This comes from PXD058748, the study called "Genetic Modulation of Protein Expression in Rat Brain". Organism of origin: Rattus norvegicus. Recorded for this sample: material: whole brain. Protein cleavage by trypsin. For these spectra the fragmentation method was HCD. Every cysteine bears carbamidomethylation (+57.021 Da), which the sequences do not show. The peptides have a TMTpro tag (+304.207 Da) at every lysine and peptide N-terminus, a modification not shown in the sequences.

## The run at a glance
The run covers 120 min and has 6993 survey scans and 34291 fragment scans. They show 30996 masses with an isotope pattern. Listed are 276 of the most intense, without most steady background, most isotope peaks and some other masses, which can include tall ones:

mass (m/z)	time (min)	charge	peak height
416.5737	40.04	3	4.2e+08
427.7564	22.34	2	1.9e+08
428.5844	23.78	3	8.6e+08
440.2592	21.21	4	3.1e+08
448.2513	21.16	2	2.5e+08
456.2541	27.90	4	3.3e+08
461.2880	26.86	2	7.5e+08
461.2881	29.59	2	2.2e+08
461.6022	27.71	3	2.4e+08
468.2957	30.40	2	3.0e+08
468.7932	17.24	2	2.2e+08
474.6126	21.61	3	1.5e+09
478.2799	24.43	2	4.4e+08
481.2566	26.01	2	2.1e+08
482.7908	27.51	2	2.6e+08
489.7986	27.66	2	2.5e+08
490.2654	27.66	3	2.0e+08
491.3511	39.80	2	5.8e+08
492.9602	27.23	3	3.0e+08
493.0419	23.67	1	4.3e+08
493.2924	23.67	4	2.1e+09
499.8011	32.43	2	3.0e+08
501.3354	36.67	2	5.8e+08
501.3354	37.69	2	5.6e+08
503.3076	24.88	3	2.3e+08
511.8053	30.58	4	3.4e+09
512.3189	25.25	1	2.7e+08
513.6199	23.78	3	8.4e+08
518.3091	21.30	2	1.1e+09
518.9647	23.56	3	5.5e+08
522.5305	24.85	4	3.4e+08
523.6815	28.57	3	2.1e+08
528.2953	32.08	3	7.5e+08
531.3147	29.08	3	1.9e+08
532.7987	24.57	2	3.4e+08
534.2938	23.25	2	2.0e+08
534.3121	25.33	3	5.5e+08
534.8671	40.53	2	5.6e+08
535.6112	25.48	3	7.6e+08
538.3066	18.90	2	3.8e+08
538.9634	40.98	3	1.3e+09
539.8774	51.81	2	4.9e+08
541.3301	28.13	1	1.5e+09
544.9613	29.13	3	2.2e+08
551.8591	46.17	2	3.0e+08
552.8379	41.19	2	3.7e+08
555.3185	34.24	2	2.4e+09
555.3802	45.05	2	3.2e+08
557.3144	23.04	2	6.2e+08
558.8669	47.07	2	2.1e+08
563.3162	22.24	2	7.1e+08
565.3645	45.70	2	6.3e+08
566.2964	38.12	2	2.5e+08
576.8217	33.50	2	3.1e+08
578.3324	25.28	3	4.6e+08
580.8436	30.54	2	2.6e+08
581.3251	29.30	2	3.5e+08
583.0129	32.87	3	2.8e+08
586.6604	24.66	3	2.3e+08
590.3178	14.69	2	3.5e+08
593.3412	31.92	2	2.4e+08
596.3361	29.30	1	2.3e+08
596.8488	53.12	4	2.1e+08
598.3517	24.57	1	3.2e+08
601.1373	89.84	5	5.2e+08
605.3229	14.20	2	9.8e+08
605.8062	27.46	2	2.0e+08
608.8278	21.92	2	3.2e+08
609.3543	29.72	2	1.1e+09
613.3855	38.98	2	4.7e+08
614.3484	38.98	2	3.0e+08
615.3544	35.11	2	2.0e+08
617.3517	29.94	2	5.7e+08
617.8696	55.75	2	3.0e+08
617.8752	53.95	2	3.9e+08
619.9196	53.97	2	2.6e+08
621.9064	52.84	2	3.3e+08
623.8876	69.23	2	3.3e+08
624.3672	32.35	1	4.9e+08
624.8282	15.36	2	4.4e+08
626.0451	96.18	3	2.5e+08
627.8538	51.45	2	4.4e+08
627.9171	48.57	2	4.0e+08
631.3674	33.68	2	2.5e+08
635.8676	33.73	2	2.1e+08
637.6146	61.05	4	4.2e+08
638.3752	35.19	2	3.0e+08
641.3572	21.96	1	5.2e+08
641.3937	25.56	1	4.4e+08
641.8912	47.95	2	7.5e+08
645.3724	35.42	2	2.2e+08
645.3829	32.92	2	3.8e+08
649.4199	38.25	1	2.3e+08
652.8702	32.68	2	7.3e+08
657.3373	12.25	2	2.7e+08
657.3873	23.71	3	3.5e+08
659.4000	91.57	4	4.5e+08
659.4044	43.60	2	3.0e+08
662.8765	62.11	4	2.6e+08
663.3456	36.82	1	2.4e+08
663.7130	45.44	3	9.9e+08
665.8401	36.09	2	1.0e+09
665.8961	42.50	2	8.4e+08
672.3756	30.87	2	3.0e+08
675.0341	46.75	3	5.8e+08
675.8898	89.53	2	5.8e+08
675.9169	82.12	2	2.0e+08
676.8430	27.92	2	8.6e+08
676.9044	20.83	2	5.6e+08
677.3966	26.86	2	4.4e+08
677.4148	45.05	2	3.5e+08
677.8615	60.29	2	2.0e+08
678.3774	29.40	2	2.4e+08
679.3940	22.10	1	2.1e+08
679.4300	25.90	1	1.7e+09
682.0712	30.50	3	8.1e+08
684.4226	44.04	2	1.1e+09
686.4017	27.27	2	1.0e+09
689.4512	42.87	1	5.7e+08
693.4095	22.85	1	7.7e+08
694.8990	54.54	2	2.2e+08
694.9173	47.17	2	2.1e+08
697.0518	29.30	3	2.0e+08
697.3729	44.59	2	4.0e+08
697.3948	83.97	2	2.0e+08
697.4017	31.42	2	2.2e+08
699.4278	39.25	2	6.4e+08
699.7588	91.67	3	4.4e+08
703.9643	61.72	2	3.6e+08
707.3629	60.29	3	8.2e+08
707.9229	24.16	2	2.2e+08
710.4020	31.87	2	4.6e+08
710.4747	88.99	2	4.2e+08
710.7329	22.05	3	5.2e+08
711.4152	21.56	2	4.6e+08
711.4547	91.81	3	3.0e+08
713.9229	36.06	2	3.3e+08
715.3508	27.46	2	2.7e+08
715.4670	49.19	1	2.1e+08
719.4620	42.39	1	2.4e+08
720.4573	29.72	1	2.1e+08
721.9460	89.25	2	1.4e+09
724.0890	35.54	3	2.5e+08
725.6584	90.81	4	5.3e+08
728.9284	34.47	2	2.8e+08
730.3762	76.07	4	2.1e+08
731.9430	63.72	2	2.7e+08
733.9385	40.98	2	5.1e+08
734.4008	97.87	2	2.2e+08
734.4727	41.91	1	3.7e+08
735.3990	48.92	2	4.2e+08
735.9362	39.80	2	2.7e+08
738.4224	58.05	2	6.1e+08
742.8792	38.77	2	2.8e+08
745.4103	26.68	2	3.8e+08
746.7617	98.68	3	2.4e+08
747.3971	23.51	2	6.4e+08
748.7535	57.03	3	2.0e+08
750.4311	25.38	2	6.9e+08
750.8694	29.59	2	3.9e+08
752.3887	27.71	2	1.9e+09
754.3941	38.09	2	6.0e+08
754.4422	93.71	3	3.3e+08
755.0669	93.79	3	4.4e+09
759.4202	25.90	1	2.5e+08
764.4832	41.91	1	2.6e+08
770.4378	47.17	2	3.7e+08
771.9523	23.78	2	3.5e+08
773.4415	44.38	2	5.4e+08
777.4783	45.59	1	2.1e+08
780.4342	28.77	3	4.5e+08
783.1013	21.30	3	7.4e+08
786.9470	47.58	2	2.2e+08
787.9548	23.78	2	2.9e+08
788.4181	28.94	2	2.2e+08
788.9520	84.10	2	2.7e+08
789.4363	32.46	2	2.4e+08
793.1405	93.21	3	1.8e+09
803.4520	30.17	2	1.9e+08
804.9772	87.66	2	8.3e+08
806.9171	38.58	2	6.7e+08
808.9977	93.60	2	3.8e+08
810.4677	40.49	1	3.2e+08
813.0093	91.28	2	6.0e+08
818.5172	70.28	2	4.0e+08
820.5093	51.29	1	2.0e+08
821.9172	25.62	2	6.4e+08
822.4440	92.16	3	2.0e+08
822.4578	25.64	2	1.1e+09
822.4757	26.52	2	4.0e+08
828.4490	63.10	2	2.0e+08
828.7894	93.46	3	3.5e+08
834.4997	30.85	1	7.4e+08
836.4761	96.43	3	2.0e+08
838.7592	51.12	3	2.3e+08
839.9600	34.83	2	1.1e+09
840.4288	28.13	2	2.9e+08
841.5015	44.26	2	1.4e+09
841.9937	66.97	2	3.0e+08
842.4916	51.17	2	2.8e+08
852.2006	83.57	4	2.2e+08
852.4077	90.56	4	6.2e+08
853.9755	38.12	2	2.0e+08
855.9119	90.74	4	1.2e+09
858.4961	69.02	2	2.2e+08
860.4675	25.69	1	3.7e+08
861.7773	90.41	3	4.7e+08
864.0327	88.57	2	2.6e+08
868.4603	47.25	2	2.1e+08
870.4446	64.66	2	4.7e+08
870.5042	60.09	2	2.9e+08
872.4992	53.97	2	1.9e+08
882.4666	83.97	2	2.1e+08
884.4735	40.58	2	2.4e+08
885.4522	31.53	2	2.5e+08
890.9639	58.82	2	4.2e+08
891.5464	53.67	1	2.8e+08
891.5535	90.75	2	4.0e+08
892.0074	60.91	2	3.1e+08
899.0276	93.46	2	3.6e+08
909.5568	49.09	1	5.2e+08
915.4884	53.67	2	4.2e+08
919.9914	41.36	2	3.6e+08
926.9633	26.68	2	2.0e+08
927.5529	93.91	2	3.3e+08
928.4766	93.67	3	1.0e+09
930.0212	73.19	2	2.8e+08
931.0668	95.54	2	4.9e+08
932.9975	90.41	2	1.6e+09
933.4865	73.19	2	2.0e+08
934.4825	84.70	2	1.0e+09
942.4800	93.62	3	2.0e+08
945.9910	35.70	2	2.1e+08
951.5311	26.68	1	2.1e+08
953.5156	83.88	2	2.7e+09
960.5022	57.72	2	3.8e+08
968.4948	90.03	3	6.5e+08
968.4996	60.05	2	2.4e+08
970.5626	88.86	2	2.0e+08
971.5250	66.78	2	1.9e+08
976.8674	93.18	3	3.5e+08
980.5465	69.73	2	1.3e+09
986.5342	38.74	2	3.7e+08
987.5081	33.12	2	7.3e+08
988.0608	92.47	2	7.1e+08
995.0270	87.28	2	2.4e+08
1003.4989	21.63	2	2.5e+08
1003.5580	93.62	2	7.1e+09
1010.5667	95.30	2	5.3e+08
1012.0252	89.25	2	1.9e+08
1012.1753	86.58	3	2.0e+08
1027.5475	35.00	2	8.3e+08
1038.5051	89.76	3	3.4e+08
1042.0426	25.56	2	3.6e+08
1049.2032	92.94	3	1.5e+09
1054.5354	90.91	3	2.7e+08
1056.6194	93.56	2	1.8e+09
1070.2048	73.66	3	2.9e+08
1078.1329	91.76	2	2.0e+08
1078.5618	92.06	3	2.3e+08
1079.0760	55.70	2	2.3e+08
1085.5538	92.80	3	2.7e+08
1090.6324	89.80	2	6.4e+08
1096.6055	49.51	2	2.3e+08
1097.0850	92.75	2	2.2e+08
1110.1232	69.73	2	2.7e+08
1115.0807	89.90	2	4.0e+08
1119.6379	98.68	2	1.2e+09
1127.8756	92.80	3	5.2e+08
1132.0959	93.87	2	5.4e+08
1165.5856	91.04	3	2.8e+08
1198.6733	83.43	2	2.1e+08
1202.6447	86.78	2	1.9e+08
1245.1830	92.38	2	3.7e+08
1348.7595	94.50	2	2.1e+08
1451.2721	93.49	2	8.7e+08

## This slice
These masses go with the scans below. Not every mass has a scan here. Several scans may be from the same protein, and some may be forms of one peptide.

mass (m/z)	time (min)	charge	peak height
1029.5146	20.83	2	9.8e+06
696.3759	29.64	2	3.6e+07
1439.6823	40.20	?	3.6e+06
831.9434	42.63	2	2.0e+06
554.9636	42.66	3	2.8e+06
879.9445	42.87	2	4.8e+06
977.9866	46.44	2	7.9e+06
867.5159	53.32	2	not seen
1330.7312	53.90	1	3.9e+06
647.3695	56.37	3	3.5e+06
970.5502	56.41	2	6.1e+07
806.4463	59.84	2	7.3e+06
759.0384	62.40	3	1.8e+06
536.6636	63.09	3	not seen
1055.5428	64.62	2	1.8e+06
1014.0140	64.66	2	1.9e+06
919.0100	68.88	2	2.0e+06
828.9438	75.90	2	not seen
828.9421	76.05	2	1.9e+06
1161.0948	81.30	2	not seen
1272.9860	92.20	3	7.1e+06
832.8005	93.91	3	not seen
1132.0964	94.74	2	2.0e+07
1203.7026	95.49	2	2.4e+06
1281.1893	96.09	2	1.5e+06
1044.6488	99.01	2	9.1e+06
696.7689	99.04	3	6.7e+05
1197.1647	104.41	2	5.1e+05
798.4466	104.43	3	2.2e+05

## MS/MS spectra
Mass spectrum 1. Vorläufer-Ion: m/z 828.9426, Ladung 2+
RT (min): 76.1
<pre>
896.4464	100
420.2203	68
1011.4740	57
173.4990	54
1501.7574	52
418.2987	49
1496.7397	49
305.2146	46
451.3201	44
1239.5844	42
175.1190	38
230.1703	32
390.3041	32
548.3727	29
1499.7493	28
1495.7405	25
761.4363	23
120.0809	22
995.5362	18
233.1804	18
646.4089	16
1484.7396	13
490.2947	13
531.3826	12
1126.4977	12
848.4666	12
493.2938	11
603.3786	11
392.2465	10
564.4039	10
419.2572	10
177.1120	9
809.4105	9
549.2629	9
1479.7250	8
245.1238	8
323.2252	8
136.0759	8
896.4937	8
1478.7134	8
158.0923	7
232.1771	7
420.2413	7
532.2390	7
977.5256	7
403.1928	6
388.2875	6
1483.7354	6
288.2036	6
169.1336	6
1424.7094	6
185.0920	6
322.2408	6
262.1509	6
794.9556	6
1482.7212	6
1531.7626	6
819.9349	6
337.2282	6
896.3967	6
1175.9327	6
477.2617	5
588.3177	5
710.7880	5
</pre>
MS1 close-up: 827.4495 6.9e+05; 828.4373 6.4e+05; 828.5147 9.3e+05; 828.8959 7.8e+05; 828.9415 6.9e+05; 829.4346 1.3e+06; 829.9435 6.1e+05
Call: ILDDSFIEGTSR, firm, 99%
Fragment annotation: [(175.1190, "y1"), (262.1509, "y2"), (420.2203, "y4"), (549.2629, "y5"), (809.4105, "y7"), (896.4464, "y8"), (1011.4740, "y9"), (1126.4977, "y10"), (1239.5844, "y11"), (418.2987, "b1"), (531.3826, "b2"), (646.4089, "b3"), (761.4363, "b4"), (848.4666, "b5"), (995.5362, "b6"), (158.0923, "y1-NH3"), (245.1238, "y2-NH3"), (403.1928, "y4-NH3"), (532.2390, "y5-NH3"), (977.5256, "b6-H2O"), (390.3041, "a1"), (819.9349, "p-H2O^2+"), (120.0809, "F immonium"), (305.2146, "cleaved tag")]

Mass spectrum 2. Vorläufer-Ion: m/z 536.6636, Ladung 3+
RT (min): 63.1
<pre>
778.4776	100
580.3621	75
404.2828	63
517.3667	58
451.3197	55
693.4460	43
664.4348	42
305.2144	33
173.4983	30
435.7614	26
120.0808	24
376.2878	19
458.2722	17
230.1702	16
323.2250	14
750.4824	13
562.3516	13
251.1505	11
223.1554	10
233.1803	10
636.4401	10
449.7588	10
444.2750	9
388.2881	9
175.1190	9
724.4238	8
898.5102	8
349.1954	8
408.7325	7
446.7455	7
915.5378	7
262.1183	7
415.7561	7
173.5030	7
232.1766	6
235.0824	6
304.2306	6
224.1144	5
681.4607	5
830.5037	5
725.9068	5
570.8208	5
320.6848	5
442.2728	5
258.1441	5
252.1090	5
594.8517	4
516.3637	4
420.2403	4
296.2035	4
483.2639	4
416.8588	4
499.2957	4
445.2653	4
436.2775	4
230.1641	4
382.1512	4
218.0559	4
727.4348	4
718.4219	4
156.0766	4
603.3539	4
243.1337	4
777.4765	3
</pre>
Call: VLFNHLEK, firm, 99%
Fragment annotation: [(451.3197, "y1"), (580.3621, "y2"), (693.4460, "y3"), (830.5037, "y4"), (415.7561, "y4^2+"), (404.2828, "b1"), (517.3667, "b2"), (664.4348, "b3"), (778.4776, "b4"), (915.5378, "b5"), (458.2722, "b5^2+"), (562.3516, "y2-H2O"), (898.5102, "b5-NH3"), (449.7588, "b5-NH3^2+"), (570.8208, "b7-NH3^2+"), (376.2878, "a1"), (636.4401, "a3"), (750.4824, "a4"), (223.1554, "internal HL-CO"), (224.1144, "internal NH-CO"), (243.1337, "internal LE"), (251.1505, "internal HL"), (252.1090, "internal NH"), (262.1183, "internal FN"), (120.0808, "F immonium"), (305.2144, "cleaved tag")]

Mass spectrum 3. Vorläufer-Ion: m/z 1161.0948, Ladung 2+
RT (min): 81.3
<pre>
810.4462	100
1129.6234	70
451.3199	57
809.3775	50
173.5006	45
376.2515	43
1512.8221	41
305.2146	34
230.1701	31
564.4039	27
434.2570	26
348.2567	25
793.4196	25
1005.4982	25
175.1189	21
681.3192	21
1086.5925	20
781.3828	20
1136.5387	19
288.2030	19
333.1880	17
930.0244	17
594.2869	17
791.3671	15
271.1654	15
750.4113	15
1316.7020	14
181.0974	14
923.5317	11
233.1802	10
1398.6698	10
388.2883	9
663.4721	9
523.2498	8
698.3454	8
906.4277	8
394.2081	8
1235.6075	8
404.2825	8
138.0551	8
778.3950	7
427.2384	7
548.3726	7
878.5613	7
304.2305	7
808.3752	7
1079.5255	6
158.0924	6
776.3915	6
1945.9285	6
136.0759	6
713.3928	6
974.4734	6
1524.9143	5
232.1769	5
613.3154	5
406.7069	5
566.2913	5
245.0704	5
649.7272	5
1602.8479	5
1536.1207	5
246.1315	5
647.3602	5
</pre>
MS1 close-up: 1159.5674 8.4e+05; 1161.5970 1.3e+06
Call: ECSQPVMVYIPPQAELR, firm, 99%
Fragment annotation: [(175.1189, "y1"), (288.2030, "y2"), (713.3928, "y6"), (810.4462, "y7"), (923.5317, "y8"), (1086.5925, "y9"), (1316.7020, "y11"), (1512.8221, "y13"), (434.2570, "b1"), (594.2869, "b2"), (681.3192, "b3"), (809.3775, "b4"), (906.4277, "b5"), (1005.4982, "b6"), (1136.5387, "b7"), (1235.6075, "b8"), (1398.6698, "b9"), (158.0924, "y1-NH3"), (793.4196, "y7-NH3"), (791.3671, "b4-H2O"), (566.2913, "a2"), (781.3828, "a4"), (394.2081, "internal PPQA"), (427.2384, "internal PVMV"), (523.2498, "internal PPQAE"), (136.0759, "Y immonium"), (305.2146, "cleaved tag")]

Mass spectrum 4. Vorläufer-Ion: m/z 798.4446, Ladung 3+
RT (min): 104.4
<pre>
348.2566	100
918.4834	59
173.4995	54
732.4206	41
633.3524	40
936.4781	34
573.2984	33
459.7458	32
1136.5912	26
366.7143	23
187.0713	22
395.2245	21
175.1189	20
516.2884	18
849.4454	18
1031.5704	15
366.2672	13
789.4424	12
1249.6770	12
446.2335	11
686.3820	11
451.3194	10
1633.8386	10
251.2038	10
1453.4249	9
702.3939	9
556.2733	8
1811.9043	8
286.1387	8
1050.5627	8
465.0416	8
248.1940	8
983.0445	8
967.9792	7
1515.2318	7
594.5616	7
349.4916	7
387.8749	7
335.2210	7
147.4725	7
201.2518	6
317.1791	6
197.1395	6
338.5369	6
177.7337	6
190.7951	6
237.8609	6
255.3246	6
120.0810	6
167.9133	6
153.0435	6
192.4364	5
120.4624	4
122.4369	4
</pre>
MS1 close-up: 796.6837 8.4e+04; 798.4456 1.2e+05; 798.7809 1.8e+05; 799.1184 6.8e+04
Call: AADAVGEILLSLSYLPTAER, firm, 99%
Fragment annotation: [(175.1189, "y1"), (573.2984, "y5"), (686.3820, "y6"), (849.4454, "y7"), (936.4781, "y8"), (1136.5912, "y10"), (1249.6770, "y11"), (633.3524, "b4"), (732.4206, "b5"), (789.4424, "b6"), (918.4834, "b7"), (1031.5704, "b8"), (556.2733, "y5-NH3"), (348.2566, "a1"), (187.0713, "internal AD"), (286.1387, "internal DAV")]

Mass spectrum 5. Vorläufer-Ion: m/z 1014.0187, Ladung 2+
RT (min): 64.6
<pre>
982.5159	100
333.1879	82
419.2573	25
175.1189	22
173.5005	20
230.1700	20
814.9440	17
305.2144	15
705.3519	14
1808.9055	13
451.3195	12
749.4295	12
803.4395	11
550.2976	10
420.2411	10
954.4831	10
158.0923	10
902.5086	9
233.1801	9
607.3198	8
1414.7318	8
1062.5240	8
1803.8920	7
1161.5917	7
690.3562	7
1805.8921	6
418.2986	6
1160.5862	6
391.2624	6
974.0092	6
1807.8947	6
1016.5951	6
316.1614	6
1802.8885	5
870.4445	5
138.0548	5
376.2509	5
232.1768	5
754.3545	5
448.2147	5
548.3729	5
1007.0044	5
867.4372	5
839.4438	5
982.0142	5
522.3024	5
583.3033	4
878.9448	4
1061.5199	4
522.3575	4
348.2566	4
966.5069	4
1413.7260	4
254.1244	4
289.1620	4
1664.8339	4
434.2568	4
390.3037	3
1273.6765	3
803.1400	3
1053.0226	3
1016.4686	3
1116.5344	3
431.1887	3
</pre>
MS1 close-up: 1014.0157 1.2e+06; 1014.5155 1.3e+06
Call: NMGM[+15.9949]IVINEGSLDGTR, firm, 99%
Fragment annotation: [(175.1189, "y1"), (333.1879, "y3"), (448.2147, "y4"), (705.3519, "y7"), (1061.5199, "y10"), (1160.5862, "y11"), (1273.6765, "y12"), (419.2573, "b1"), (550.2976, "b2"), (607.3198, "b3"), (754.3545, "b4"), (867.4372, "b5"), (966.5069, "b6"), (158.0923, "y1-NH3"), (316.1614, "y3-NH3"), (431.1887, "y4-NH3"), (1413.7260, "y14-CH4SO"), (690.3562, "b4-CH4SO"), (803.4395, "b5-CH4SO"), (902.5086, "b6-CH4SO"), (391.2624, "a1"), (522.3024, "a2"), (839.4438, "a5"), (982.0142, "p-CH4SO^2+"), (305.2144, "cleaved tag"), (1161.5917, "y11 M+1")]

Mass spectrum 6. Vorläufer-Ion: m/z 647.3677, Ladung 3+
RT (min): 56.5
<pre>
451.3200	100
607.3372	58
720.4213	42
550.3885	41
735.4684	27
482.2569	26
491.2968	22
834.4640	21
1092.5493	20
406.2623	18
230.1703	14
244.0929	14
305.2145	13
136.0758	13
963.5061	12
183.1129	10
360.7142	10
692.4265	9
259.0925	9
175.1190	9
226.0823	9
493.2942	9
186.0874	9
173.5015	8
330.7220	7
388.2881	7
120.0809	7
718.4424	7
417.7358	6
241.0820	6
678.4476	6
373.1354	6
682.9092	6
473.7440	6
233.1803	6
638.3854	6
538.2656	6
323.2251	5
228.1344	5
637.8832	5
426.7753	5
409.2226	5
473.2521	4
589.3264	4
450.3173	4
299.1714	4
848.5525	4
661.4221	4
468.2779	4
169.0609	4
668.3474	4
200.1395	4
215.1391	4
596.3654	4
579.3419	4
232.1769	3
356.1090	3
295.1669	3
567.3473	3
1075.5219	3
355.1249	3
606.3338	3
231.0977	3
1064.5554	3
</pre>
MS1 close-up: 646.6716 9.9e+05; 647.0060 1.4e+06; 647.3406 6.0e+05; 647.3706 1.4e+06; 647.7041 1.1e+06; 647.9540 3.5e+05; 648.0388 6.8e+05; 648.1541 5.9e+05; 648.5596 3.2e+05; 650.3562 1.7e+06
Call: TSNLNEELGQVK, firm, 99%
Fragment annotation: [(451.3200, "y1"), (550.3885, "y2"), (678.4476, "y3"), (735.4684, "y4"), (848.5525, "y5"), (406.2623, "b1"), (493.2942, "b2"), (607.3372, "b3"), (720.4213, "b4"), (834.4640, "b5"), (963.5061, "b6"), (1092.5493, "b7"), (661.4221, "y3-NH3"), (718.4424, "y4-NH3"), (589.3264, "b3-H2O"), (1075.5219, "b7-NH3"), (579.3419, "a3"), (692.4265, "a4"), (1064.5554, "a7"), (186.0874, "internal GQ"), (200.1395, "internal NL-CO"), (226.0823, "internal NE-H2O"), (228.1344, "internal NL"), (231.0977, "internal EE-CO"), (241.0820, "internal EE-H2O"), (244.0929, "internal NE"), (259.0925, "internal EE"), (299.1714, "internal LGQ"), (355.1249, "internal NEE-H2O"), (373.1354, "internal NEE"), (305.2145, "cleaved tag")]

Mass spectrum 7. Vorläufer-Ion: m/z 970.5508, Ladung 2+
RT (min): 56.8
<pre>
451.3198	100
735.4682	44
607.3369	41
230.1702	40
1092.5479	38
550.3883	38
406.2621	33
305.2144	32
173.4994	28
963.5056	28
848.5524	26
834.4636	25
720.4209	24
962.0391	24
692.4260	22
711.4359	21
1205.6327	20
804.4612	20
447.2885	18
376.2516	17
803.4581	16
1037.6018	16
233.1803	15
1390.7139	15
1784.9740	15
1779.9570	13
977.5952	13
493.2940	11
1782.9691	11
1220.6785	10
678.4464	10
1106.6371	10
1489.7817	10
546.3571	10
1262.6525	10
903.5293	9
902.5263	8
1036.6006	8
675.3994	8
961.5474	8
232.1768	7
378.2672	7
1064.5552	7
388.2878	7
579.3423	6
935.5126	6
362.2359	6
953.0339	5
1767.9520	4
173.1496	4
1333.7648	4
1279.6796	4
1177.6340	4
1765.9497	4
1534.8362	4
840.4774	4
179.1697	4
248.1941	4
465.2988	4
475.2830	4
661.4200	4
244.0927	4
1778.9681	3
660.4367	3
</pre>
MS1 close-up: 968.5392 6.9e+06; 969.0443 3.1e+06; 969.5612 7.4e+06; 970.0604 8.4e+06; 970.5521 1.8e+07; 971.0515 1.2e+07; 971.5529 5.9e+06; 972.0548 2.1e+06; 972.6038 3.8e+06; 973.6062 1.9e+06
Same neutral mass as scan 6, in a different charge state and at about the same time. Shared peaks include that scan's b5, b6, b7, y1, y2, y3, y4 and y5.
Call: TSNLNEELGQVK, firm, 99%
Fragment annotation: [(451.3198, "y1"), (550.3883, "y2"), (678.4464, "y3"), (735.4682, "y4"), (848.5524, "y5"), (977.5952, "y6"), (1106.6371, "y7"), (1220.6785, "y8"), (1333.7648, "y9"), (1534.8362, "y11"), (406.2621, "b1"), (493.2940, "b2"), (607.3369, "b3"), (720.4209, "b4"), (834.4636, "b5"), (963.5056, "b6"), (1092.5479, "b7"), (1205.6327, "b8"), (1262.6525, "b9"), (1390.7139, "b10"), (1489.7817, "b11"), (660.4367, "y3-H2O"), (661.4200, "y3-NH3"), (475.2830, "b2-H2O"), (378.2672, "a1"), (465.2988, "a2"), (579.3423, "a3"), (692.4260, "a4"), (935.5126, "a6"), (1064.5552, "a7"), (1177.6340, "a8"), (961.5474, "p-H2O^2+"), (962.0391, "p-NH3^2+"), (244.0927, "internal NE"), (305.2144, "cleaved tag")]
Looks chimeric with: AAVEQVPVEPYK, charge 2, m/z 969.56; its peaks: b2 447.2885, b3 546.3571, b4 675.3994, y3 711.4359, b5 803.4581, y4 840.4774, b6 902.5263, y6 1036.6006

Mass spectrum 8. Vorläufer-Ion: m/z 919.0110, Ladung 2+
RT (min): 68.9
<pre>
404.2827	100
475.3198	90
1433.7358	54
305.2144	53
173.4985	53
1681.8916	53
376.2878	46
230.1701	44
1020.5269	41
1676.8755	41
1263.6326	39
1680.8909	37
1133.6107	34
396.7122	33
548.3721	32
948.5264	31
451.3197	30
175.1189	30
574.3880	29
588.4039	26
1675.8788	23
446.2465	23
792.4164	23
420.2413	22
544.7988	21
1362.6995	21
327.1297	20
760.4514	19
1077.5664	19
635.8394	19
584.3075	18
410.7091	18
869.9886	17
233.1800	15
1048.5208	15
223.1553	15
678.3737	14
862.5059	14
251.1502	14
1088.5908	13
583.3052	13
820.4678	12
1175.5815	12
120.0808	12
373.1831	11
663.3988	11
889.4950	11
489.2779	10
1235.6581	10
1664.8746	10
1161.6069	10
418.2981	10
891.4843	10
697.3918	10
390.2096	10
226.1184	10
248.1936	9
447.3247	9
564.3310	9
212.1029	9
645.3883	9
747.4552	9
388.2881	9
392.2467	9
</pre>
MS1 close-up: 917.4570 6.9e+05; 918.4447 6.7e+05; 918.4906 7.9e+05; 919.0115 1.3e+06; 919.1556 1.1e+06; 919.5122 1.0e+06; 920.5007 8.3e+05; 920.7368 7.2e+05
Call: VAVGEEQAFLVNTR, firm, 99%
Fragment annotation: [(175.1189, "y1"), (390.2096, "y3"), (489.2779, "y4"), (820.4678, "y7"), (948.5264, "y8"), (1077.5664, "y9"), (1263.6326, "y11"), (1362.6995, "y12"), (1433.7358, "y13"), (404.2827, "b1"), (475.3198, "b2"), (574.3880, "b3"), (760.4514, "b5"), (889.4950, "b6"), (1088.5908, "b8"), (1235.6581, "b9"), (373.1831, "y3-NH3"), (376.2878, "a1"), (447.3247, "a2"), (120.0808, "F immonium"), (305.2144, "cleaved tag")]

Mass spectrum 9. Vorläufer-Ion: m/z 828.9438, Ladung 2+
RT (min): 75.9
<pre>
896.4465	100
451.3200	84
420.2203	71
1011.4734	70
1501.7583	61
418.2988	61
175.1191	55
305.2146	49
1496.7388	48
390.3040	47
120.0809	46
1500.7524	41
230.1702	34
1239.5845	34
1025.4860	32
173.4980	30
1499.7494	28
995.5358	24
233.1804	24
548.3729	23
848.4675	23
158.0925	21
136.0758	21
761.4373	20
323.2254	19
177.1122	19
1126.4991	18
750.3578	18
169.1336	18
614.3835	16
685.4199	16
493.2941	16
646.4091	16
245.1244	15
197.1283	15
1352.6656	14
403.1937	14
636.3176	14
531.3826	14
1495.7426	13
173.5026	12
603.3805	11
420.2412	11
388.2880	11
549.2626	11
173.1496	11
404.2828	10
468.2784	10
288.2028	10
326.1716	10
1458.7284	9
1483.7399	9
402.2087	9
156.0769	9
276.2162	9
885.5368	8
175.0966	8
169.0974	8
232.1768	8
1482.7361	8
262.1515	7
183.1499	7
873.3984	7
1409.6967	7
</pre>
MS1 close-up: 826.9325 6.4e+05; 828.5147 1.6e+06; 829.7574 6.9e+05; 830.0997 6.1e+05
Same precursor as scan 1 and at about the same time. The peaks in common include scan 1's y1, y2, y4, y5, y8, y9, y10 and y11.
Call: ILDDSFIEGTSR, firm, 99%
Fragment annotation: [(175.1191, "y1"), (262.1515, "y2"), (420.2203, "y4"), (549.2626, "y5"), (896.4465, "y8"), (1011.4734, "y9"), (1126.4991, "y10"), (1239.5845, "y11"), (418.2988, "b1"), (531.3826, "b2"), (646.4091, "b3"), (761.4373, "b4"), (848.4675, "b5"), (995.5358, "b6"), (158.0925, "y1-NH3"), (245.1244, "y2-NH3"), (402.2087, "y4-H2O"), (403.1937, "y4-NH3"), (390.3040, "a1"), (120.0809, "F immonium"), (305.2146, "cleaved tag")]
Looks chimeric with: DSENFQYPVESSLAYK, charge 3, m/z 829.10; its peaks: y1 451.3200, y2 614.3835, b3 636.3176, y3 685.4199, b4 750.3578, y5 885.5368, b6 1025.4860

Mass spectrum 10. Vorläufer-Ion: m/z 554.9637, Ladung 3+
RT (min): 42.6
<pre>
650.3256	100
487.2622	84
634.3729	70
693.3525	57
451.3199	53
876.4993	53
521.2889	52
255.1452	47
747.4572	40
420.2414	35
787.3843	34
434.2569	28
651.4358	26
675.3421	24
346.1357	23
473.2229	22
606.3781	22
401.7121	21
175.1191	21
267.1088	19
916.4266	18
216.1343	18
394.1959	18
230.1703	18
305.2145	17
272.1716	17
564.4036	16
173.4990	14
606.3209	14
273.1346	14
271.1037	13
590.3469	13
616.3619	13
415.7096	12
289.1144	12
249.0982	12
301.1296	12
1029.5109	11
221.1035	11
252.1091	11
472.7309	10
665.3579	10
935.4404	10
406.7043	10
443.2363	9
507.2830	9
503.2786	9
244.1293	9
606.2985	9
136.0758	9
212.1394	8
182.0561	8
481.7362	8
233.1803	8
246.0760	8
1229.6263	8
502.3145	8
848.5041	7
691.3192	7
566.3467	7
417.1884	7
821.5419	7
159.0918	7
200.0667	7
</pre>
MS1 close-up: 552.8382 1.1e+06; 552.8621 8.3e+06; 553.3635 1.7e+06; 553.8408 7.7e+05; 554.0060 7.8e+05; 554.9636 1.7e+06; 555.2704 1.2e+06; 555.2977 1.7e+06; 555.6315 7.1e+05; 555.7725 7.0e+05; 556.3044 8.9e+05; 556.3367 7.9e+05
Call: ESLLEHYGGTPR, firm, 99%
Fragment annotation: [(175.1191, "y1"), (272.1716, "y2"), (487.2622, "y5"), (650.3256, "y6"), (787.3843, "y7"), (394.1959, "y7^2+"), (916.4266, "y8"), (1029.5109, "y9"), (1229.6263, "y11"), (434.2569, "b1"), (521.2889, "b2"), (634.3729, "b3"), (747.4572, "b4"), (876.4993, "b5"), (507.2830, "b6^2+"), (255.1452, "y2-NH3"), (503.2786, "b2-H2O"), (616.3619, "b3-H2O"), (606.3781, "a3"), (848.5041, "a5"), (249.0982, "internal EH-H2O"), (267.1088, "internal EH"), (273.1346, "internal HY-CO"), (301.1296, "internal HY"), (136.0758, "Y immonium"), (305.2145, "cleaved tag")]

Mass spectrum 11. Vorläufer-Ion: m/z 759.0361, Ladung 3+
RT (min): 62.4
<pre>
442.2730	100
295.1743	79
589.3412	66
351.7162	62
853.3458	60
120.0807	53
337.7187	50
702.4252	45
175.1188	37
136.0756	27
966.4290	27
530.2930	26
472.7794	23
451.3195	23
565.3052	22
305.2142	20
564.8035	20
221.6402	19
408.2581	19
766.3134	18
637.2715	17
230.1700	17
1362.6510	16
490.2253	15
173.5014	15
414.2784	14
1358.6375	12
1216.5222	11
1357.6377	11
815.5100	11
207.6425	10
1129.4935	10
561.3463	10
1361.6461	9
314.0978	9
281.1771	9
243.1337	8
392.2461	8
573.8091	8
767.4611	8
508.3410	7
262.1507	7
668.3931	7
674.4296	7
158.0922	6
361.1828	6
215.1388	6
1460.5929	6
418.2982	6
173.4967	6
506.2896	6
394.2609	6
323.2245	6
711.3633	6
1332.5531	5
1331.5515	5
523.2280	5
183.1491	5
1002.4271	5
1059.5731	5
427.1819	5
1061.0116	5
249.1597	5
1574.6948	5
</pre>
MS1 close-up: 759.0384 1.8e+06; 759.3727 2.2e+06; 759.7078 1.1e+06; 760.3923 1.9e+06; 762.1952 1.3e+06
Call: HFIIEDSYLSENTCSR, firm, 99%
Fragment annotation: [(175.1188, "y1"), (262.1507, "y2"), (523.2280, "y4"), (637.2715, "y5"), (766.3134, "y6"), (853.3458, "y7"), (966.4290, "y8"), (1129.4935, "y9"), (1216.5222, "y10"), (1331.5515, "y11"), (1460.5929, "y12"), (442.2730, "b1"), (221.6402, "b1^2+"), (589.3412, "b2"), (295.1743, "b2^2+"), (702.4252, "b3"), (351.7162, "b3^2+"), (815.5100, "b4"), (408.2581, "b4^2+"), (472.7794, "b5^2+"), (1059.5731, "b6"), (530.2930, "b6^2+"), (573.8091, "b7^2+"), (158.0922, "y1-NH3"), (564.8035, "b7-H2O^2+"), (414.2784, "a1"), (561.3463, "a2"), (674.4296, "a3"), (215.1388, "internal IE-CO"), (243.1337, "internal IE"), (120.0807, "F immonium"), (136.0756, "Y immonium"), (305.2142, "cleaved tag"), (565.3052, "b7-H2O^2+ M+1"), (1332.5531, "y11 M+1")]

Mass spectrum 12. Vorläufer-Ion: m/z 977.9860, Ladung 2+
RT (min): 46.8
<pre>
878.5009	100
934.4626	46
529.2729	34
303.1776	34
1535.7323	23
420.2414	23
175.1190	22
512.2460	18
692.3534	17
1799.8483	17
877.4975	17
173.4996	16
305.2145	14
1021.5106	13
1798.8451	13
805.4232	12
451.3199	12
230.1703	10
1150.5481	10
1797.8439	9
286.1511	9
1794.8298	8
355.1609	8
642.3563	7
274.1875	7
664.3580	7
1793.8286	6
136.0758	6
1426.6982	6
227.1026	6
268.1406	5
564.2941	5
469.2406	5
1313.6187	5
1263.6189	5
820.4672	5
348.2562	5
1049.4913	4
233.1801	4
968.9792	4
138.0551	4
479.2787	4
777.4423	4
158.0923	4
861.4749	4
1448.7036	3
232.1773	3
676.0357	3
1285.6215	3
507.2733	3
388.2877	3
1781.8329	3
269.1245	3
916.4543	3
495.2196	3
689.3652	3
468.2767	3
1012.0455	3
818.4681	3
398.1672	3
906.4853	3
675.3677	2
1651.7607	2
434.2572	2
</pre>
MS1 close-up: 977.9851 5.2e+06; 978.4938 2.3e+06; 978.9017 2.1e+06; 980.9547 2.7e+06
Call: DSGQLTDEYLPEQR, firm, 99%
Fragment annotation: [(175.1190, "y1"), (303.1776, "y2"), (529.2729, "y4"), (642.3563, "y5"), (934.4626, "y7"), (1049.4913, "y8"), (1263.6189, "y10"), (1448.7036, "y12"), (1535.7323, "y13"), (420.2414, "b1"), (507.2733, "b2"), (564.2941, "b3"), (692.3534, "b4"), (906.4853, "b6"), (1021.5106, "b7"), (1150.5481, "b8"), (1313.6187, "b9"), (1426.6982, "b10"), (158.0923, "y1-NH3"), (286.1511, "y2-NH3"), (512.2460, "y4-NH3"), (916.4543, "y7-H2O"), (479.2787, "a2"), (664.3580, "a4"), (1285.6215, "a9"), (968.9792, "p-H2O^2+"), (227.1026, "internal PE"), (355.1609, "internal PEQ"), (136.0758, "Y immonium"), (305.2145, "cleaved tag")]

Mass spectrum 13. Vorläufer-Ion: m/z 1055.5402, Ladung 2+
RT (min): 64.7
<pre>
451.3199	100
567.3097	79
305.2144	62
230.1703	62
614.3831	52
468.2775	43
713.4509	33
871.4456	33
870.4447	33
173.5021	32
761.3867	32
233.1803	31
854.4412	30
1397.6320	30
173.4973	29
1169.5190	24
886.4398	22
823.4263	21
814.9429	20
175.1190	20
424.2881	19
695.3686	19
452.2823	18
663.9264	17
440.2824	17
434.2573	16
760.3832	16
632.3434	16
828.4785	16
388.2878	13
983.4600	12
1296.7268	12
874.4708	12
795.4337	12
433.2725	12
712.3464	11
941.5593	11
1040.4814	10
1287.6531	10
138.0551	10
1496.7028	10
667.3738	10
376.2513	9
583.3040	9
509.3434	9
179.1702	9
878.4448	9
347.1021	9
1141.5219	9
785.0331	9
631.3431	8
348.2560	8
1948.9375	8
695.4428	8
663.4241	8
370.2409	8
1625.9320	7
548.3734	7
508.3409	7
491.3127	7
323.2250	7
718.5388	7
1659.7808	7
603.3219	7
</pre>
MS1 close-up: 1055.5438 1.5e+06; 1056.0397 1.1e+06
Call: FDQQCGELDVYK, firm, 99%
Fragment annotation: [(451.3199, "y1"), (614.3831, "y2"), (713.4509, "y3"), (828.4785, "y4"), (941.5593, "y5"), (1287.6531, "y8"), (452.2823, "b1"), (567.3097, "b2"), (695.3686, "b3"), (823.4263, "b4"), (983.4600, "b5"), (1040.4814, "b6"), (1169.5190, "b7"), (1397.6320, "b9"), (1496.7028, "b10"), (695.4428, "y3-H2O"), (424.2881, "a1"), (667.3738, "a3"), (795.4337, "a4"), (1141.5219, "a7"), (347.1021, "internal CGE"), (305.2144, "cleaved tag")]

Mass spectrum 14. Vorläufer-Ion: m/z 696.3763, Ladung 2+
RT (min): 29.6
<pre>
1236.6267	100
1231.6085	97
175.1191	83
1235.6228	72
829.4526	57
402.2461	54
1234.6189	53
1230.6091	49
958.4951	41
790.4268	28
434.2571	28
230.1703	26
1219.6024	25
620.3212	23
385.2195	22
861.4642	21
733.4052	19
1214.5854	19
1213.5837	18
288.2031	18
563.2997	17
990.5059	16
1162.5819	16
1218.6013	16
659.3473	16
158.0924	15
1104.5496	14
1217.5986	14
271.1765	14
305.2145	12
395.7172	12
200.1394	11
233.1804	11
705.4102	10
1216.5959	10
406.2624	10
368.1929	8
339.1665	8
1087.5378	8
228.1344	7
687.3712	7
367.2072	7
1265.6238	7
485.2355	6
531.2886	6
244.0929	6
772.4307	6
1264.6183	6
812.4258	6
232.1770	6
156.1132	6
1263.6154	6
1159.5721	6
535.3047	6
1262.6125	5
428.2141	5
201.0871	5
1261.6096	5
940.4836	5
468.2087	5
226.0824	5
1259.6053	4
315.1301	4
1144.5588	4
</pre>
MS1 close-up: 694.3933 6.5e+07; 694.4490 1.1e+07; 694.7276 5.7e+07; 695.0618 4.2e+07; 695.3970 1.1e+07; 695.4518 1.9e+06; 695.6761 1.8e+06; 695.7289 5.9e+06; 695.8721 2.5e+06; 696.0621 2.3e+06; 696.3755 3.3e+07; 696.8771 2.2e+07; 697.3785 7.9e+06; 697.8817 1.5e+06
Call: EEGLGAENLR, firm, 99%
Fragment annotation: [(175.1191, "y1"), (288.2031, "y2"), (402.2461, "y3"), (531.2886, "y4"), (659.3473, "y6"), (772.4307, "y7"), (829.4526, "y8"), (958.4951, "y9"), (434.2571, "b1"), (563.2997, "b2"), (620.3212, "b3"), (733.4052, "b4"), (790.4268, "b5"), (861.4642, "b6"), (990.5059, "b7"), (1104.5496, "b8"), (158.0924, "y1-NH3"), (271.1765, "y2-NH3"), (385.2195, "y3-NH3"), (812.4258, "y8-NH3"), (940.4836, "y9-H2O"), (406.2624, "a1"), (535.3047, "a2"), (705.4102, "a4"), (687.3712, "p-H2O^2+"), (200.1394, "internal NL-CO"), (201.0871, "internal AE"), (226.0824, "internal EN-H2O"), (228.1344, "internal NL"), (244.0929, "internal EN"), (315.1301, "internal AEN"), (428.2141, "internal AENL"), (305.2145, "cleaved tag")]

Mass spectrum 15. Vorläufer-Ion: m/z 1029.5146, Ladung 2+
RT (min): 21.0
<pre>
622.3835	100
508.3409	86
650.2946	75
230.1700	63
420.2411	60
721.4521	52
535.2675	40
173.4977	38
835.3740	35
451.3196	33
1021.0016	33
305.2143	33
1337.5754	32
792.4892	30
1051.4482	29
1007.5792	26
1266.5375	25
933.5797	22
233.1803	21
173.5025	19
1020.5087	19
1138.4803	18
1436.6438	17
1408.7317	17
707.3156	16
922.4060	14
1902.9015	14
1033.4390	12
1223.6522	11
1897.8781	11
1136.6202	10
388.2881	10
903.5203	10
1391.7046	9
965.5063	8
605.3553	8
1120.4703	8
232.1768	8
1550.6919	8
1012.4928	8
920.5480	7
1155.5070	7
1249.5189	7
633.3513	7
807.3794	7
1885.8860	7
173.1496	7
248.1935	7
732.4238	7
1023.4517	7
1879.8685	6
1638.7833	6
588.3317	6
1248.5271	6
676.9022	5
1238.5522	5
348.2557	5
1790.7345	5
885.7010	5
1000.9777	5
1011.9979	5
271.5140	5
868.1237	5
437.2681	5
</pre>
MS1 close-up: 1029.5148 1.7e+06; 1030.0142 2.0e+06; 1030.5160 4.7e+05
Call: DDDGQSESQAVNGK, firm, 99%
Fragment annotation: [(451.3196, "y1"), (508.3409, "y2"), (622.3835, "y3"), (721.4521, "y4"), (792.4892, "y5"), (920.5480, "y6"), (1007.5792, "y7"), (1136.6202, "y8"), (1223.6522, "y9"), (1408.7317, "y11"), (1638.7833, "y13"), (420.2411, "b1"), (535.2675, "b2"), (650.2946, "b3"), (707.3156, "b4"), (835.3740, "b5"), (922.4060, "b6"), (1051.4482, "b7"), (1138.4803, "b8"), (1266.5375, "b9"), (1337.5754, "b10"), (1436.6438, "b11"), (1550.6919, "b12"), (605.3553, "y3-NH3"), (903.5203, "y6-NH3"), (1391.7046, "y11-NH3"), (1033.4390, "b7-H2O"), (1120.4703, "b8-H2O"), (1248.5271, "b9-H2O"), (1249.5189, "b9-NH3"), (807.3794, "a5"), (1023.4517, "a7"), (1238.5522, "a9"), (1020.5087, "p-H2O^2+"), (1021.0016, "p-NH3^2+"), (305.2143, "cleaved tag")]

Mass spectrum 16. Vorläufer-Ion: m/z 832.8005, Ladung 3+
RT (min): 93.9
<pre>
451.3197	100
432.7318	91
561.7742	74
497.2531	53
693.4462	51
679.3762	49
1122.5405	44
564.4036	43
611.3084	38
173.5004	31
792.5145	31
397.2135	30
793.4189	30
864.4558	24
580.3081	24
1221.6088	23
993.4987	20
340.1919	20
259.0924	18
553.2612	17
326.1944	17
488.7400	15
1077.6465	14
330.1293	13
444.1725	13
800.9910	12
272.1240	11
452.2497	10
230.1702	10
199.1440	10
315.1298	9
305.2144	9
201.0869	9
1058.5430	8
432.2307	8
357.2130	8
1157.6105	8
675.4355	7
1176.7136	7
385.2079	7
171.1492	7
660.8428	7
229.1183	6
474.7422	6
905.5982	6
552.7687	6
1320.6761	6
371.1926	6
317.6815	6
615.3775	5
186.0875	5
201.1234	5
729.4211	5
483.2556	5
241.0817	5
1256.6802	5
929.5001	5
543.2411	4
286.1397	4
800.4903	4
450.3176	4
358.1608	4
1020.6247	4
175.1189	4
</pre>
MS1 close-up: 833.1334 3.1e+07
Call: M[+15.9949]QVNAEEVVVGDLVEIK, firm, 99%
Fragment annotation: [(451.3197, "y1"), (564.4036, "y2"), (693.4462, "y3"), (792.5145, "y4"), (905.5982, "y5"), (1020.6247, "y6"), (1077.6465, "y7"), (1176.7136, "y8"), (452.2497, "b1"), (580.3081, "b2"), (679.3762, "b3"), (793.4189, "b4"), (864.4558, "b5"), (993.4987, "b6"), (1122.5405, "b7"), (1221.6088, "b8"), (1320.6761, "b9"), (675.4355, "y3-H2O"), (615.3775, "b3-CH4SO"), (729.4211, "b4-CH4SO"), (929.5001, "b6-CH4SO"), (1058.5430, "b7-CH4SO"), (1157.6105, "b8-CH4SO"), (1256.6802, "b9-CH4SO"), (171.1492, "internal VV-CO"), (186.0875, "internal NA"), (199.1440, "internal VV"), (201.0869, "internal AE"), (201.1234, "internal EV-CO"), (229.1183, "internal EV"), (241.0817, "internal EE-H2O"), (259.0924, "internal EE"), (272.1240, "internal VGD"), (286.1397, "internal GDL"), (315.1298, "internal NAE"), (330.1293, "internal AEE"), (358.1608, "internal EEV"), (371.1926, "internal VVGD"), (385.2079, "internal VGDL"), (444.1725, "internal NAEE"), (305.2144, "cleaved tag")]

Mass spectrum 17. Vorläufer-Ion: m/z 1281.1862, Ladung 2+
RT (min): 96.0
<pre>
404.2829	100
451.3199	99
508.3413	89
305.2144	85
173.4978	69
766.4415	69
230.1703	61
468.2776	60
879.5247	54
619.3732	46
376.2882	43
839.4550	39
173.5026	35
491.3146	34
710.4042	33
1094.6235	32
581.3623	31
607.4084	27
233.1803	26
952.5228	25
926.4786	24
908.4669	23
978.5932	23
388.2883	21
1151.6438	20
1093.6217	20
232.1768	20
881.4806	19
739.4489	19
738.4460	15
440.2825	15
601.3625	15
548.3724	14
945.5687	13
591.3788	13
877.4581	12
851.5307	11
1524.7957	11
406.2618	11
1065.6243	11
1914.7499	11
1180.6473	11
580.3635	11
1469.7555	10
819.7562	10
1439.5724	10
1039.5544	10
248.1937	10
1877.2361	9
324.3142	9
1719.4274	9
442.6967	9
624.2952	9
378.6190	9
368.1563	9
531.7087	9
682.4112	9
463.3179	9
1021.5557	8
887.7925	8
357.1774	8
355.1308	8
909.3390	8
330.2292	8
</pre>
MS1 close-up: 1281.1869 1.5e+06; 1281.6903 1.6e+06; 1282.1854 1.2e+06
Call: VSQFLVDGVCTVANCVGK, firm, 99%
Fragment annotation: [(451.3199, "y1"), (508.3413, "y2"), (607.4084, "y3"), (881.4806, "y5"), (952.5228, "y6"), (404.2829, "b1"), (491.3146, "b2"), (619.3732, "b3"), (766.4415, "b4"), (879.5247, "b5"), (978.5932, "b6"), (1093.6217, "b7"), (601.3625, "b3-H2O"), (376.2882, "a1"), (463.3179, "a2"), (591.3788, "a3"), (738.4460, "a4"), (851.5307, "a5"), (1065.6243, "a7"), (305.2144, "cleaved tag")]

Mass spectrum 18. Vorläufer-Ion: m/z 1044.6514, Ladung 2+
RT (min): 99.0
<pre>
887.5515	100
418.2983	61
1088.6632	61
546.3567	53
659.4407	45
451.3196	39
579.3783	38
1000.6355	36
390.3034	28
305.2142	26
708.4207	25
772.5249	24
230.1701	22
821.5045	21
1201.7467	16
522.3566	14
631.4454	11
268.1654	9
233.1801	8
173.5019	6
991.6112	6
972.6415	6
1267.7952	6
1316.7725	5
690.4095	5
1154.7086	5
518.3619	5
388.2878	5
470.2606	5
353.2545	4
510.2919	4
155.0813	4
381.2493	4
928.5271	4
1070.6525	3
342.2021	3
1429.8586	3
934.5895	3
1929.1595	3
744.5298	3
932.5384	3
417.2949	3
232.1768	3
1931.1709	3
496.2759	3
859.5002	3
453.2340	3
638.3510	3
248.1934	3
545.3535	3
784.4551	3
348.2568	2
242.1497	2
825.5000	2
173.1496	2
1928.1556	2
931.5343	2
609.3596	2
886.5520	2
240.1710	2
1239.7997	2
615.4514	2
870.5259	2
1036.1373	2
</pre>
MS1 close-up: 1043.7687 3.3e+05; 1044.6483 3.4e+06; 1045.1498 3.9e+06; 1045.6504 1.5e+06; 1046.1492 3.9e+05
Call: IQLLDLPGIIEGAK, firm, 99%
Fragment annotation: [(451.3196, "y1"), (522.3566, "y2"), (579.3783, "y3"), (708.4207, "y4"), (821.5045, "y5"), (934.5895, "y6"), (991.6112, "y7"), (1088.6632, "y8"), (1201.7467, "y9"), (1316.7725, "y10"), (1429.8586, "y11"), (418.2983, "b1"), (546.3567, "b2"), (659.4407, "b3"), (772.5249, "b4"), (887.5515, "b5"), (1000.6355, "b6"), (1154.7086, "b8"), (1267.7952, "b9"), (690.4095, "y4-H2O"), (1070.6525, "y8-H2O"), (870.5259, "b5-NH3"), (390.3034, "a1"), (518.3619, "a2"), (631.4454, "a3"), (744.5298, "a4"), (972.6415, "a6"), (1239.7997, "a9"), (1036.1373, "p-NH3^2+"), (155.0813, "internal PG"), (242.1497, "internal QL"), (268.1654, "internal LPG"), (342.2021, "internal LLD"), (381.2493, "internal LPGI"), (470.2606, "internal QLLD"), (510.2919, "internal PGIIE"), (305.2142, "cleaved tag")]

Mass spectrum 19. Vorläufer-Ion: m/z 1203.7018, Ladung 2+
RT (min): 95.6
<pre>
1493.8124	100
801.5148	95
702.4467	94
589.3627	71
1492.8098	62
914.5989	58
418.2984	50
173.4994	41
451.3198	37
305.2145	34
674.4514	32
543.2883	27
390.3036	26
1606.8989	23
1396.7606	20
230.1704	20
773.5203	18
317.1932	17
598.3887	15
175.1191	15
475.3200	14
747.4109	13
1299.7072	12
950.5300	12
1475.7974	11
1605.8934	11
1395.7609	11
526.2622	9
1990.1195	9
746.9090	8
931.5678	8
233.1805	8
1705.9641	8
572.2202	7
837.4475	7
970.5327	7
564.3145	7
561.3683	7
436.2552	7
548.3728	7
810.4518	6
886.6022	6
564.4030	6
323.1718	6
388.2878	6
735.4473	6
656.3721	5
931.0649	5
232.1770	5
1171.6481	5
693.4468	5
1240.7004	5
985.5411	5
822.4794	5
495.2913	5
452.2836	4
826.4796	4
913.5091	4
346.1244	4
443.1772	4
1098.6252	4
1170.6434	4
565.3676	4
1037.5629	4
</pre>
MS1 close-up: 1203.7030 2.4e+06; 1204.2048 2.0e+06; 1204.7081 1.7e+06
Call: IGNLVLPPGASLGSGLIPEAAR, firm, 99%
Fragment annotation: [(175.1191, "y1"), (317.1932, "y3"), (543.2883, "y5"), (656.3721, "y6"), (826.4796, "y8"), (913.5091, "y9"), (970.5327, "y10"), (1170.6434, "y12"), (1395.7609, "y15"), (1492.8098, "y16"), (746.9090, "y16^2+"), (1605.8934, "y17"), (418.2984, "b1"), (475.3200, "b2"), (589.3627, "b3"), (702.4467, "b4"), (801.5148, "b5"), (914.5989, "b6"), (526.2622, "y5-NH3"), (1475.7974, "y16-NH3"), (390.3036, "a1"), (561.3683, "a3"), (674.4514, "a4"), (773.5203, "a5"), (886.6022, "a6"), (323.1718, "internal PPGA"), (305.2145, "cleaved tag"), (747.4109, "y16^2+ M+1"), (1171.6481, "y12 M+1"), (1493.8124, "y16 M+1")]

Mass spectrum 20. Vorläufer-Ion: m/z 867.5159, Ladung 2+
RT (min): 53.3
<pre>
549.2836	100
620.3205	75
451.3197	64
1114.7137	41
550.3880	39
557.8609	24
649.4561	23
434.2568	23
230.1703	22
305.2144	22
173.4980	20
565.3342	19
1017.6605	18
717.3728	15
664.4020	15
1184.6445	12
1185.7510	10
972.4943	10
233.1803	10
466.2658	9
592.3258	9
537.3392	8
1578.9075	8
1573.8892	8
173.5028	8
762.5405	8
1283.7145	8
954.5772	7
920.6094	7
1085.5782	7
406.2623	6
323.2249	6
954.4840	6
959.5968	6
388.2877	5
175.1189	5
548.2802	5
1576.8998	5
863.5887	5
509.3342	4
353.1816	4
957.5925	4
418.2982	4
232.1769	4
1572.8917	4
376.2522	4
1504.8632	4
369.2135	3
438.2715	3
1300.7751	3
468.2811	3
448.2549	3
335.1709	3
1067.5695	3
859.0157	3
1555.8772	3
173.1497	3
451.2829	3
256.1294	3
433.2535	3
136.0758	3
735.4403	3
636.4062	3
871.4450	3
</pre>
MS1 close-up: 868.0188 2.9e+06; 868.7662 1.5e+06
Call: EDAPPGTLVVK, firm, 99%
Fragment annotation: [(451.3197, "y1"), (550.3880, "y2"), (649.4561, "y3"), (762.5405, "y4"), (863.5887, "y5"), (920.6094, "y6"), (1017.6605, "y7"), (509.3342, "y7^2+"), (1114.7137, "y8"), (557.8609, "y8^2+"), (1185.7510, "y9"), (1300.7751, "y10"), (434.2568, "b1"), (549.2836, "b2"), (620.3205, "b3"), (717.3728, "b4"), (871.4450, "b6"), (972.4943, "b7"), (1085.5782, "b8"), (1184.6445, "b9"), (1283.7145, "b10"), (954.4840, "b7-H2O"), (1067.5695, "b8-H2O"), (406.2623, "a1"), (592.3258, "a3"), (256.1294, "internal PGT"), (353.1816, "internal PPGT"), (369.2135, "internal PGTL"), (466.2658, "internal PPGTL"), (468.2811, "internal PGTLV"), (565.3342, "internal PPGTLV"), (305.2144, "cleaved tag")]

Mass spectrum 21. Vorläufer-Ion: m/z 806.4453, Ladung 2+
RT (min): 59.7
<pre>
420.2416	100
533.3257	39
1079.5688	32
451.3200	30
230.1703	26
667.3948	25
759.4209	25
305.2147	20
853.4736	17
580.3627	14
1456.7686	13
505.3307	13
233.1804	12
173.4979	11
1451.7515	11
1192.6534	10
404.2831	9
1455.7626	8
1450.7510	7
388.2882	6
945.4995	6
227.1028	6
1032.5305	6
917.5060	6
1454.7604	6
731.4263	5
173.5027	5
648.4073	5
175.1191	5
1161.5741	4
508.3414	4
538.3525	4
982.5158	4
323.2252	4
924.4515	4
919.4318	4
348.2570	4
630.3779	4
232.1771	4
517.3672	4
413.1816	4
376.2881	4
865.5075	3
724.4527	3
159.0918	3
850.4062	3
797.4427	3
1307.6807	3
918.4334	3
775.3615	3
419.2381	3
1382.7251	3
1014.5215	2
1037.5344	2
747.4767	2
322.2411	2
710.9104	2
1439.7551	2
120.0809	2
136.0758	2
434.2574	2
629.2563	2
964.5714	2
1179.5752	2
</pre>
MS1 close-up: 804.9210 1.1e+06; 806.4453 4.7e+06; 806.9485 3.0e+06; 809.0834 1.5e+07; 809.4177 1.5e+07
Call: DLPEWSEK, firm, 99%
Fragment annotation: [(451.3200, "y1"), (580.3627, "y2"), (667.3948, "y3"), (853.4736, "y4"), (982.5158, "y5"), (1079.5688, "y6"), (1192.6534, "y7"), (420.2416, "b1"), (533.3257, "b2"), (630.3779, "b3"), (759.4209, "b4"), (945.4995, "b5"), (1032.5305, "b6"), (1161.5741, "b7"), (1014.5215, "b6-H2O"), (505.3307, "a2"), (731.4263, "a4"), (917.5060, "a5"), (797.4427, "p-H2O^2+"), (227.1028, "internal PE"), (413.1816, "internal PEW"), (629.2563, "internal PEWSE"), (159.0918, "W immonium"), (305.2147, "cleaved tag")]
Looks chimeric with: VIMVGSGGVGK, charge 2, m/z 806.49; its peaks: y2 508.3414, b2 517.3672, b3 648.4073, b4 747.4767, y7 865.5075, y8 964.5714

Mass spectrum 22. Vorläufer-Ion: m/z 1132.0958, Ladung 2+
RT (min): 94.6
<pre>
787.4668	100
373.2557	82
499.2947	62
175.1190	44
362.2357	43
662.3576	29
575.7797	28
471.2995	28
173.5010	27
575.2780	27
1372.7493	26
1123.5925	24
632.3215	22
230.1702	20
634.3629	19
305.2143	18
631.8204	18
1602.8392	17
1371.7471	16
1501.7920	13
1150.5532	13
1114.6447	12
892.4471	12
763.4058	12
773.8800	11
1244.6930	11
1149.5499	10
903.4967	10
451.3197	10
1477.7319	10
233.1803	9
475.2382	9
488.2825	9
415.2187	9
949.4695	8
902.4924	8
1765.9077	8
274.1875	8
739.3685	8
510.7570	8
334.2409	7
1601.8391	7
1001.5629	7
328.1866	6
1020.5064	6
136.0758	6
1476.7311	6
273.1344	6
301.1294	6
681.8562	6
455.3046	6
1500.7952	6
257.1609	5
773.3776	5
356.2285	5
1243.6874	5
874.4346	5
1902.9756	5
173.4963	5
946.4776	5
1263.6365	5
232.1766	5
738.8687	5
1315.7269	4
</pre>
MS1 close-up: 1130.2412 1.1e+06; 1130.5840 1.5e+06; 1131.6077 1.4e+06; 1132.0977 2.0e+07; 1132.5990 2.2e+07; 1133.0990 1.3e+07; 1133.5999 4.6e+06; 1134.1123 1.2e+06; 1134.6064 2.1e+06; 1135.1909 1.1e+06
Call: GHYTEGAELVDSVLDVVR, firm, 99%
Fragment annotation: [(175.1190, "y1"), (274.1875, "y2"), (373.2557, "y3"), (488.2825, "y4"), (787.4668, "y7"), (902.4924, "y8"), (1001.5629, "y9"), (1114.6447, "y10"), (1243.6874, "y11"), (1371.7471, "y13"), (1500.7952, "y14"), (1601.8391, "y15"), (362.2357, "b1"), (499.2947, "b2"), (662.3576, "b3"), (763.4058, "b4"), (892.4471, "b5"), (949.4695, "b6"), (1020.5064, "b7"), (1149.5499, "b8"), (631.8204, "b9^2+"), (1476.7311, "b11"), (738.8687, "b11^2+"), (257.1609, "y2-NH3"), (356.2285, "y3-NH3"), (874.4346, "b5-H2O"), (773.3776, "b12-H2O^2+"), (334.2409, "a1"), (471.2995, "a2"), (634.3629, "a3"), (1123.5925, "p-NH3^2+"), (273.1344, "internal HY-CO"), (301.1294, "internal HY"), (328.1866, "internal LVD"), (415.2187, "internal LVDS"), (136.0758, "Y immonium"), (305.2143, "cleaved tag"), (632.3215, "b9^2+ M+1"), (739.3685, "b11^2+ M+1"), (1150.5532, "b8 M+1"), (1372.7493, "y13 M+1"), (1477.7319, "b11 M+1")]

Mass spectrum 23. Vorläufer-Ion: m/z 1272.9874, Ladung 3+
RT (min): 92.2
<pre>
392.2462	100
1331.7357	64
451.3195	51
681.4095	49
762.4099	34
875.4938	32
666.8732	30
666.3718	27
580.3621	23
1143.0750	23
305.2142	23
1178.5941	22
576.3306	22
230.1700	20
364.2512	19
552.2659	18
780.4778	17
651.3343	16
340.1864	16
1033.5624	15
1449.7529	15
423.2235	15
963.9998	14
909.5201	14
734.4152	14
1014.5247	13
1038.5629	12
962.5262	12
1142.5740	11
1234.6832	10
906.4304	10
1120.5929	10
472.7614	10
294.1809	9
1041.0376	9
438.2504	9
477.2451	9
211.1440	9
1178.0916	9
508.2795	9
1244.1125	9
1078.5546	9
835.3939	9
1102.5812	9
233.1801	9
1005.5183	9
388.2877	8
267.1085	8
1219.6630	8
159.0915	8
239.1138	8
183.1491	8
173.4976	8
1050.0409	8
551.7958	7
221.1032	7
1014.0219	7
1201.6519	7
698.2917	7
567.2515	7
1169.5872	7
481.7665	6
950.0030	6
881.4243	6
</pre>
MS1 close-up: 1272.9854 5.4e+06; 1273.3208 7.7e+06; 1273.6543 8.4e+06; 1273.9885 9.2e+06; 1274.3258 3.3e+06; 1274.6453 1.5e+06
Call: SPSWISASVTEPLEHTAGEAMPPVEEVTEK, firm, 99%
Fragment annotation: [(451.3195, "y1"), (580.3621, "y2"), (681.4095, "y3"), (780.4778, "y4"), (909.5201, "y5"), (1038.5629, "y6"), (1234.6832, "y8"), (1331.7357, "y9"), (666.3718, "y9^2+"), (392.2462, "b1"), (576.3306, "b3"), (762.4099, "b4"), (875.4938, "b5"), (962.5262, "b6"), (1033.5624, "b7"), (1120.5929, "b8"), (1219.6630, "b9"), (1449.7529, "b11"), (1014.0219, "b16^2+"), (1142.5740, "b19^2+"), (1178.0916, "b20^2+"), (1102.5812, "b8-H2O"), (1201.6519, "b9-H2O"), (364.2512, "a1"), (734.4152, "a4"), (183.1491, "internal PL-CO"), (211.1440, "internal PL"), (221.1032, "internal HT-H2O"), (239.1138, "internal HT"), (267.1085, "internal EH"), (294.1809, "internal PPV"), (340.1864, "internal EPL"), (423.2235, "internal PPVE"), (477.2451, "internal PLEH"), (552.2659, "internal PPVEE"), (651.3343, "internal PPVEEV"), (159.0915, "W immonium"), (305.2142, "cleaved tag"), (666.8732, "y9^2+ M+1"), (1014.5247, "b16^2+ M+1"), (1143.0750, "b19^2+ M+1"), (1178.5941, "b20^2+ M+1")]

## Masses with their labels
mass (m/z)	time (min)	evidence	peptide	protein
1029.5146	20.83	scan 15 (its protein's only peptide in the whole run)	DDDGQSESQAVNGK	Chga (rests on one peptide)
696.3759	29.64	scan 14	EEGLGAENLR	Acaca
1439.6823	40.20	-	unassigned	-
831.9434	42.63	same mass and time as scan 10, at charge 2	ESLLEHYGGTPR	Nid2
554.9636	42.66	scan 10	ESLLEHYGGTPR	Nid2
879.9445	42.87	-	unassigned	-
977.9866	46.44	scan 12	DSGQLTDEYLPEQR	Nid2
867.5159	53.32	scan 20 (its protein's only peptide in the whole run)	EDAPPGTLVVK	Pcdhac2 (rests on one peptide)
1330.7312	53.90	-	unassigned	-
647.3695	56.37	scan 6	TSNLNEELGQVK	Atp8a1
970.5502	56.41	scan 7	TSNLNEELGQVK	Atp8a1
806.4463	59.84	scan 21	DLPEWSEK	Spart
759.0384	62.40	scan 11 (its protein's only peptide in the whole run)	HFIIEDSYLSENTCSR	Chm (rests on one peptide)
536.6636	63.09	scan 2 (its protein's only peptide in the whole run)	VLFNHLEK	Rpap3 (rests on one peptide)
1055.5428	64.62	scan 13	FDQQCGELDVYK	Gucy1a1
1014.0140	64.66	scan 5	NMGM[+15.9949]IVINEGSLDGTR	Atp8a1
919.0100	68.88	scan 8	VAVGEEQAFLVNTR	Flnc
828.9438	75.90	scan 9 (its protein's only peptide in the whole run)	ILDDSFIEGTSR	Zdhhc6 (rests on one peptide)
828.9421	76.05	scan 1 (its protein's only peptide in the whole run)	ILDDSFIEGTSR	Zdhhc6 (rests on one peptide)
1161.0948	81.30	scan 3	ECSQPVMVYIPPQAELR	Acaca
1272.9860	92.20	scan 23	SPSWISASVTEPLEHTAGEAMPPVEEVTEK	Akap12
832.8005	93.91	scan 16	M[+15.9949]QVNAEEVVVGDLVEIK	Atp1a3
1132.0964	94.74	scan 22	GHYTEGAELVDSVLDVVR	Tubb3 (or a close relative)
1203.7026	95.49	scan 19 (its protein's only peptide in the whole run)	IGNLVLPPGASLGSGLIPEAAR	Fggy (rests on one peptide)
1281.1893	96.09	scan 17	VSQFLVDGVCTVANCVGK	Spart
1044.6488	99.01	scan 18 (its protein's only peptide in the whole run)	IQLLDLPGIIEGAK	Drg1 (rests on one peptide)
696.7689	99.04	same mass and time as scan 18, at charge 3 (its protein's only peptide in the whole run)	IQLLDLPGIIEGAK	Drg1 (rests on one peptide)
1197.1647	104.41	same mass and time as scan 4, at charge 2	AADAVGEILLSLSYLPTAER	Syt12
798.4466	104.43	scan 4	AADAVGEILLSLSYLPTAER	Syt12

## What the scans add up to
- Scans 3 and 14: 2 peptides of Acetyl-CoA carboxylase 1 (Acaca, P11497). These scans cover residues 1788-1797 and 2072-2088 of its 2345 residues.
- Scans 5, 6 and 7: 2 peptides of Phospholipid-transporting ATPase (Atp8a1, A6JDA0). These scans cover residues 393-404 and 690-705 of its 1088 residues.
- Scans 10 and 12: 2 peptides of Nidogen-2 (Nid2, B5DFC9). These scans cover residues 1045-1056 and 1365-1378 of its 1396 residues.
- Scans 17 and 21: 2 peptides of Spartin (Spart, E9PT90). These scans cover residues 430-437 and 505-522 of its 682 residues.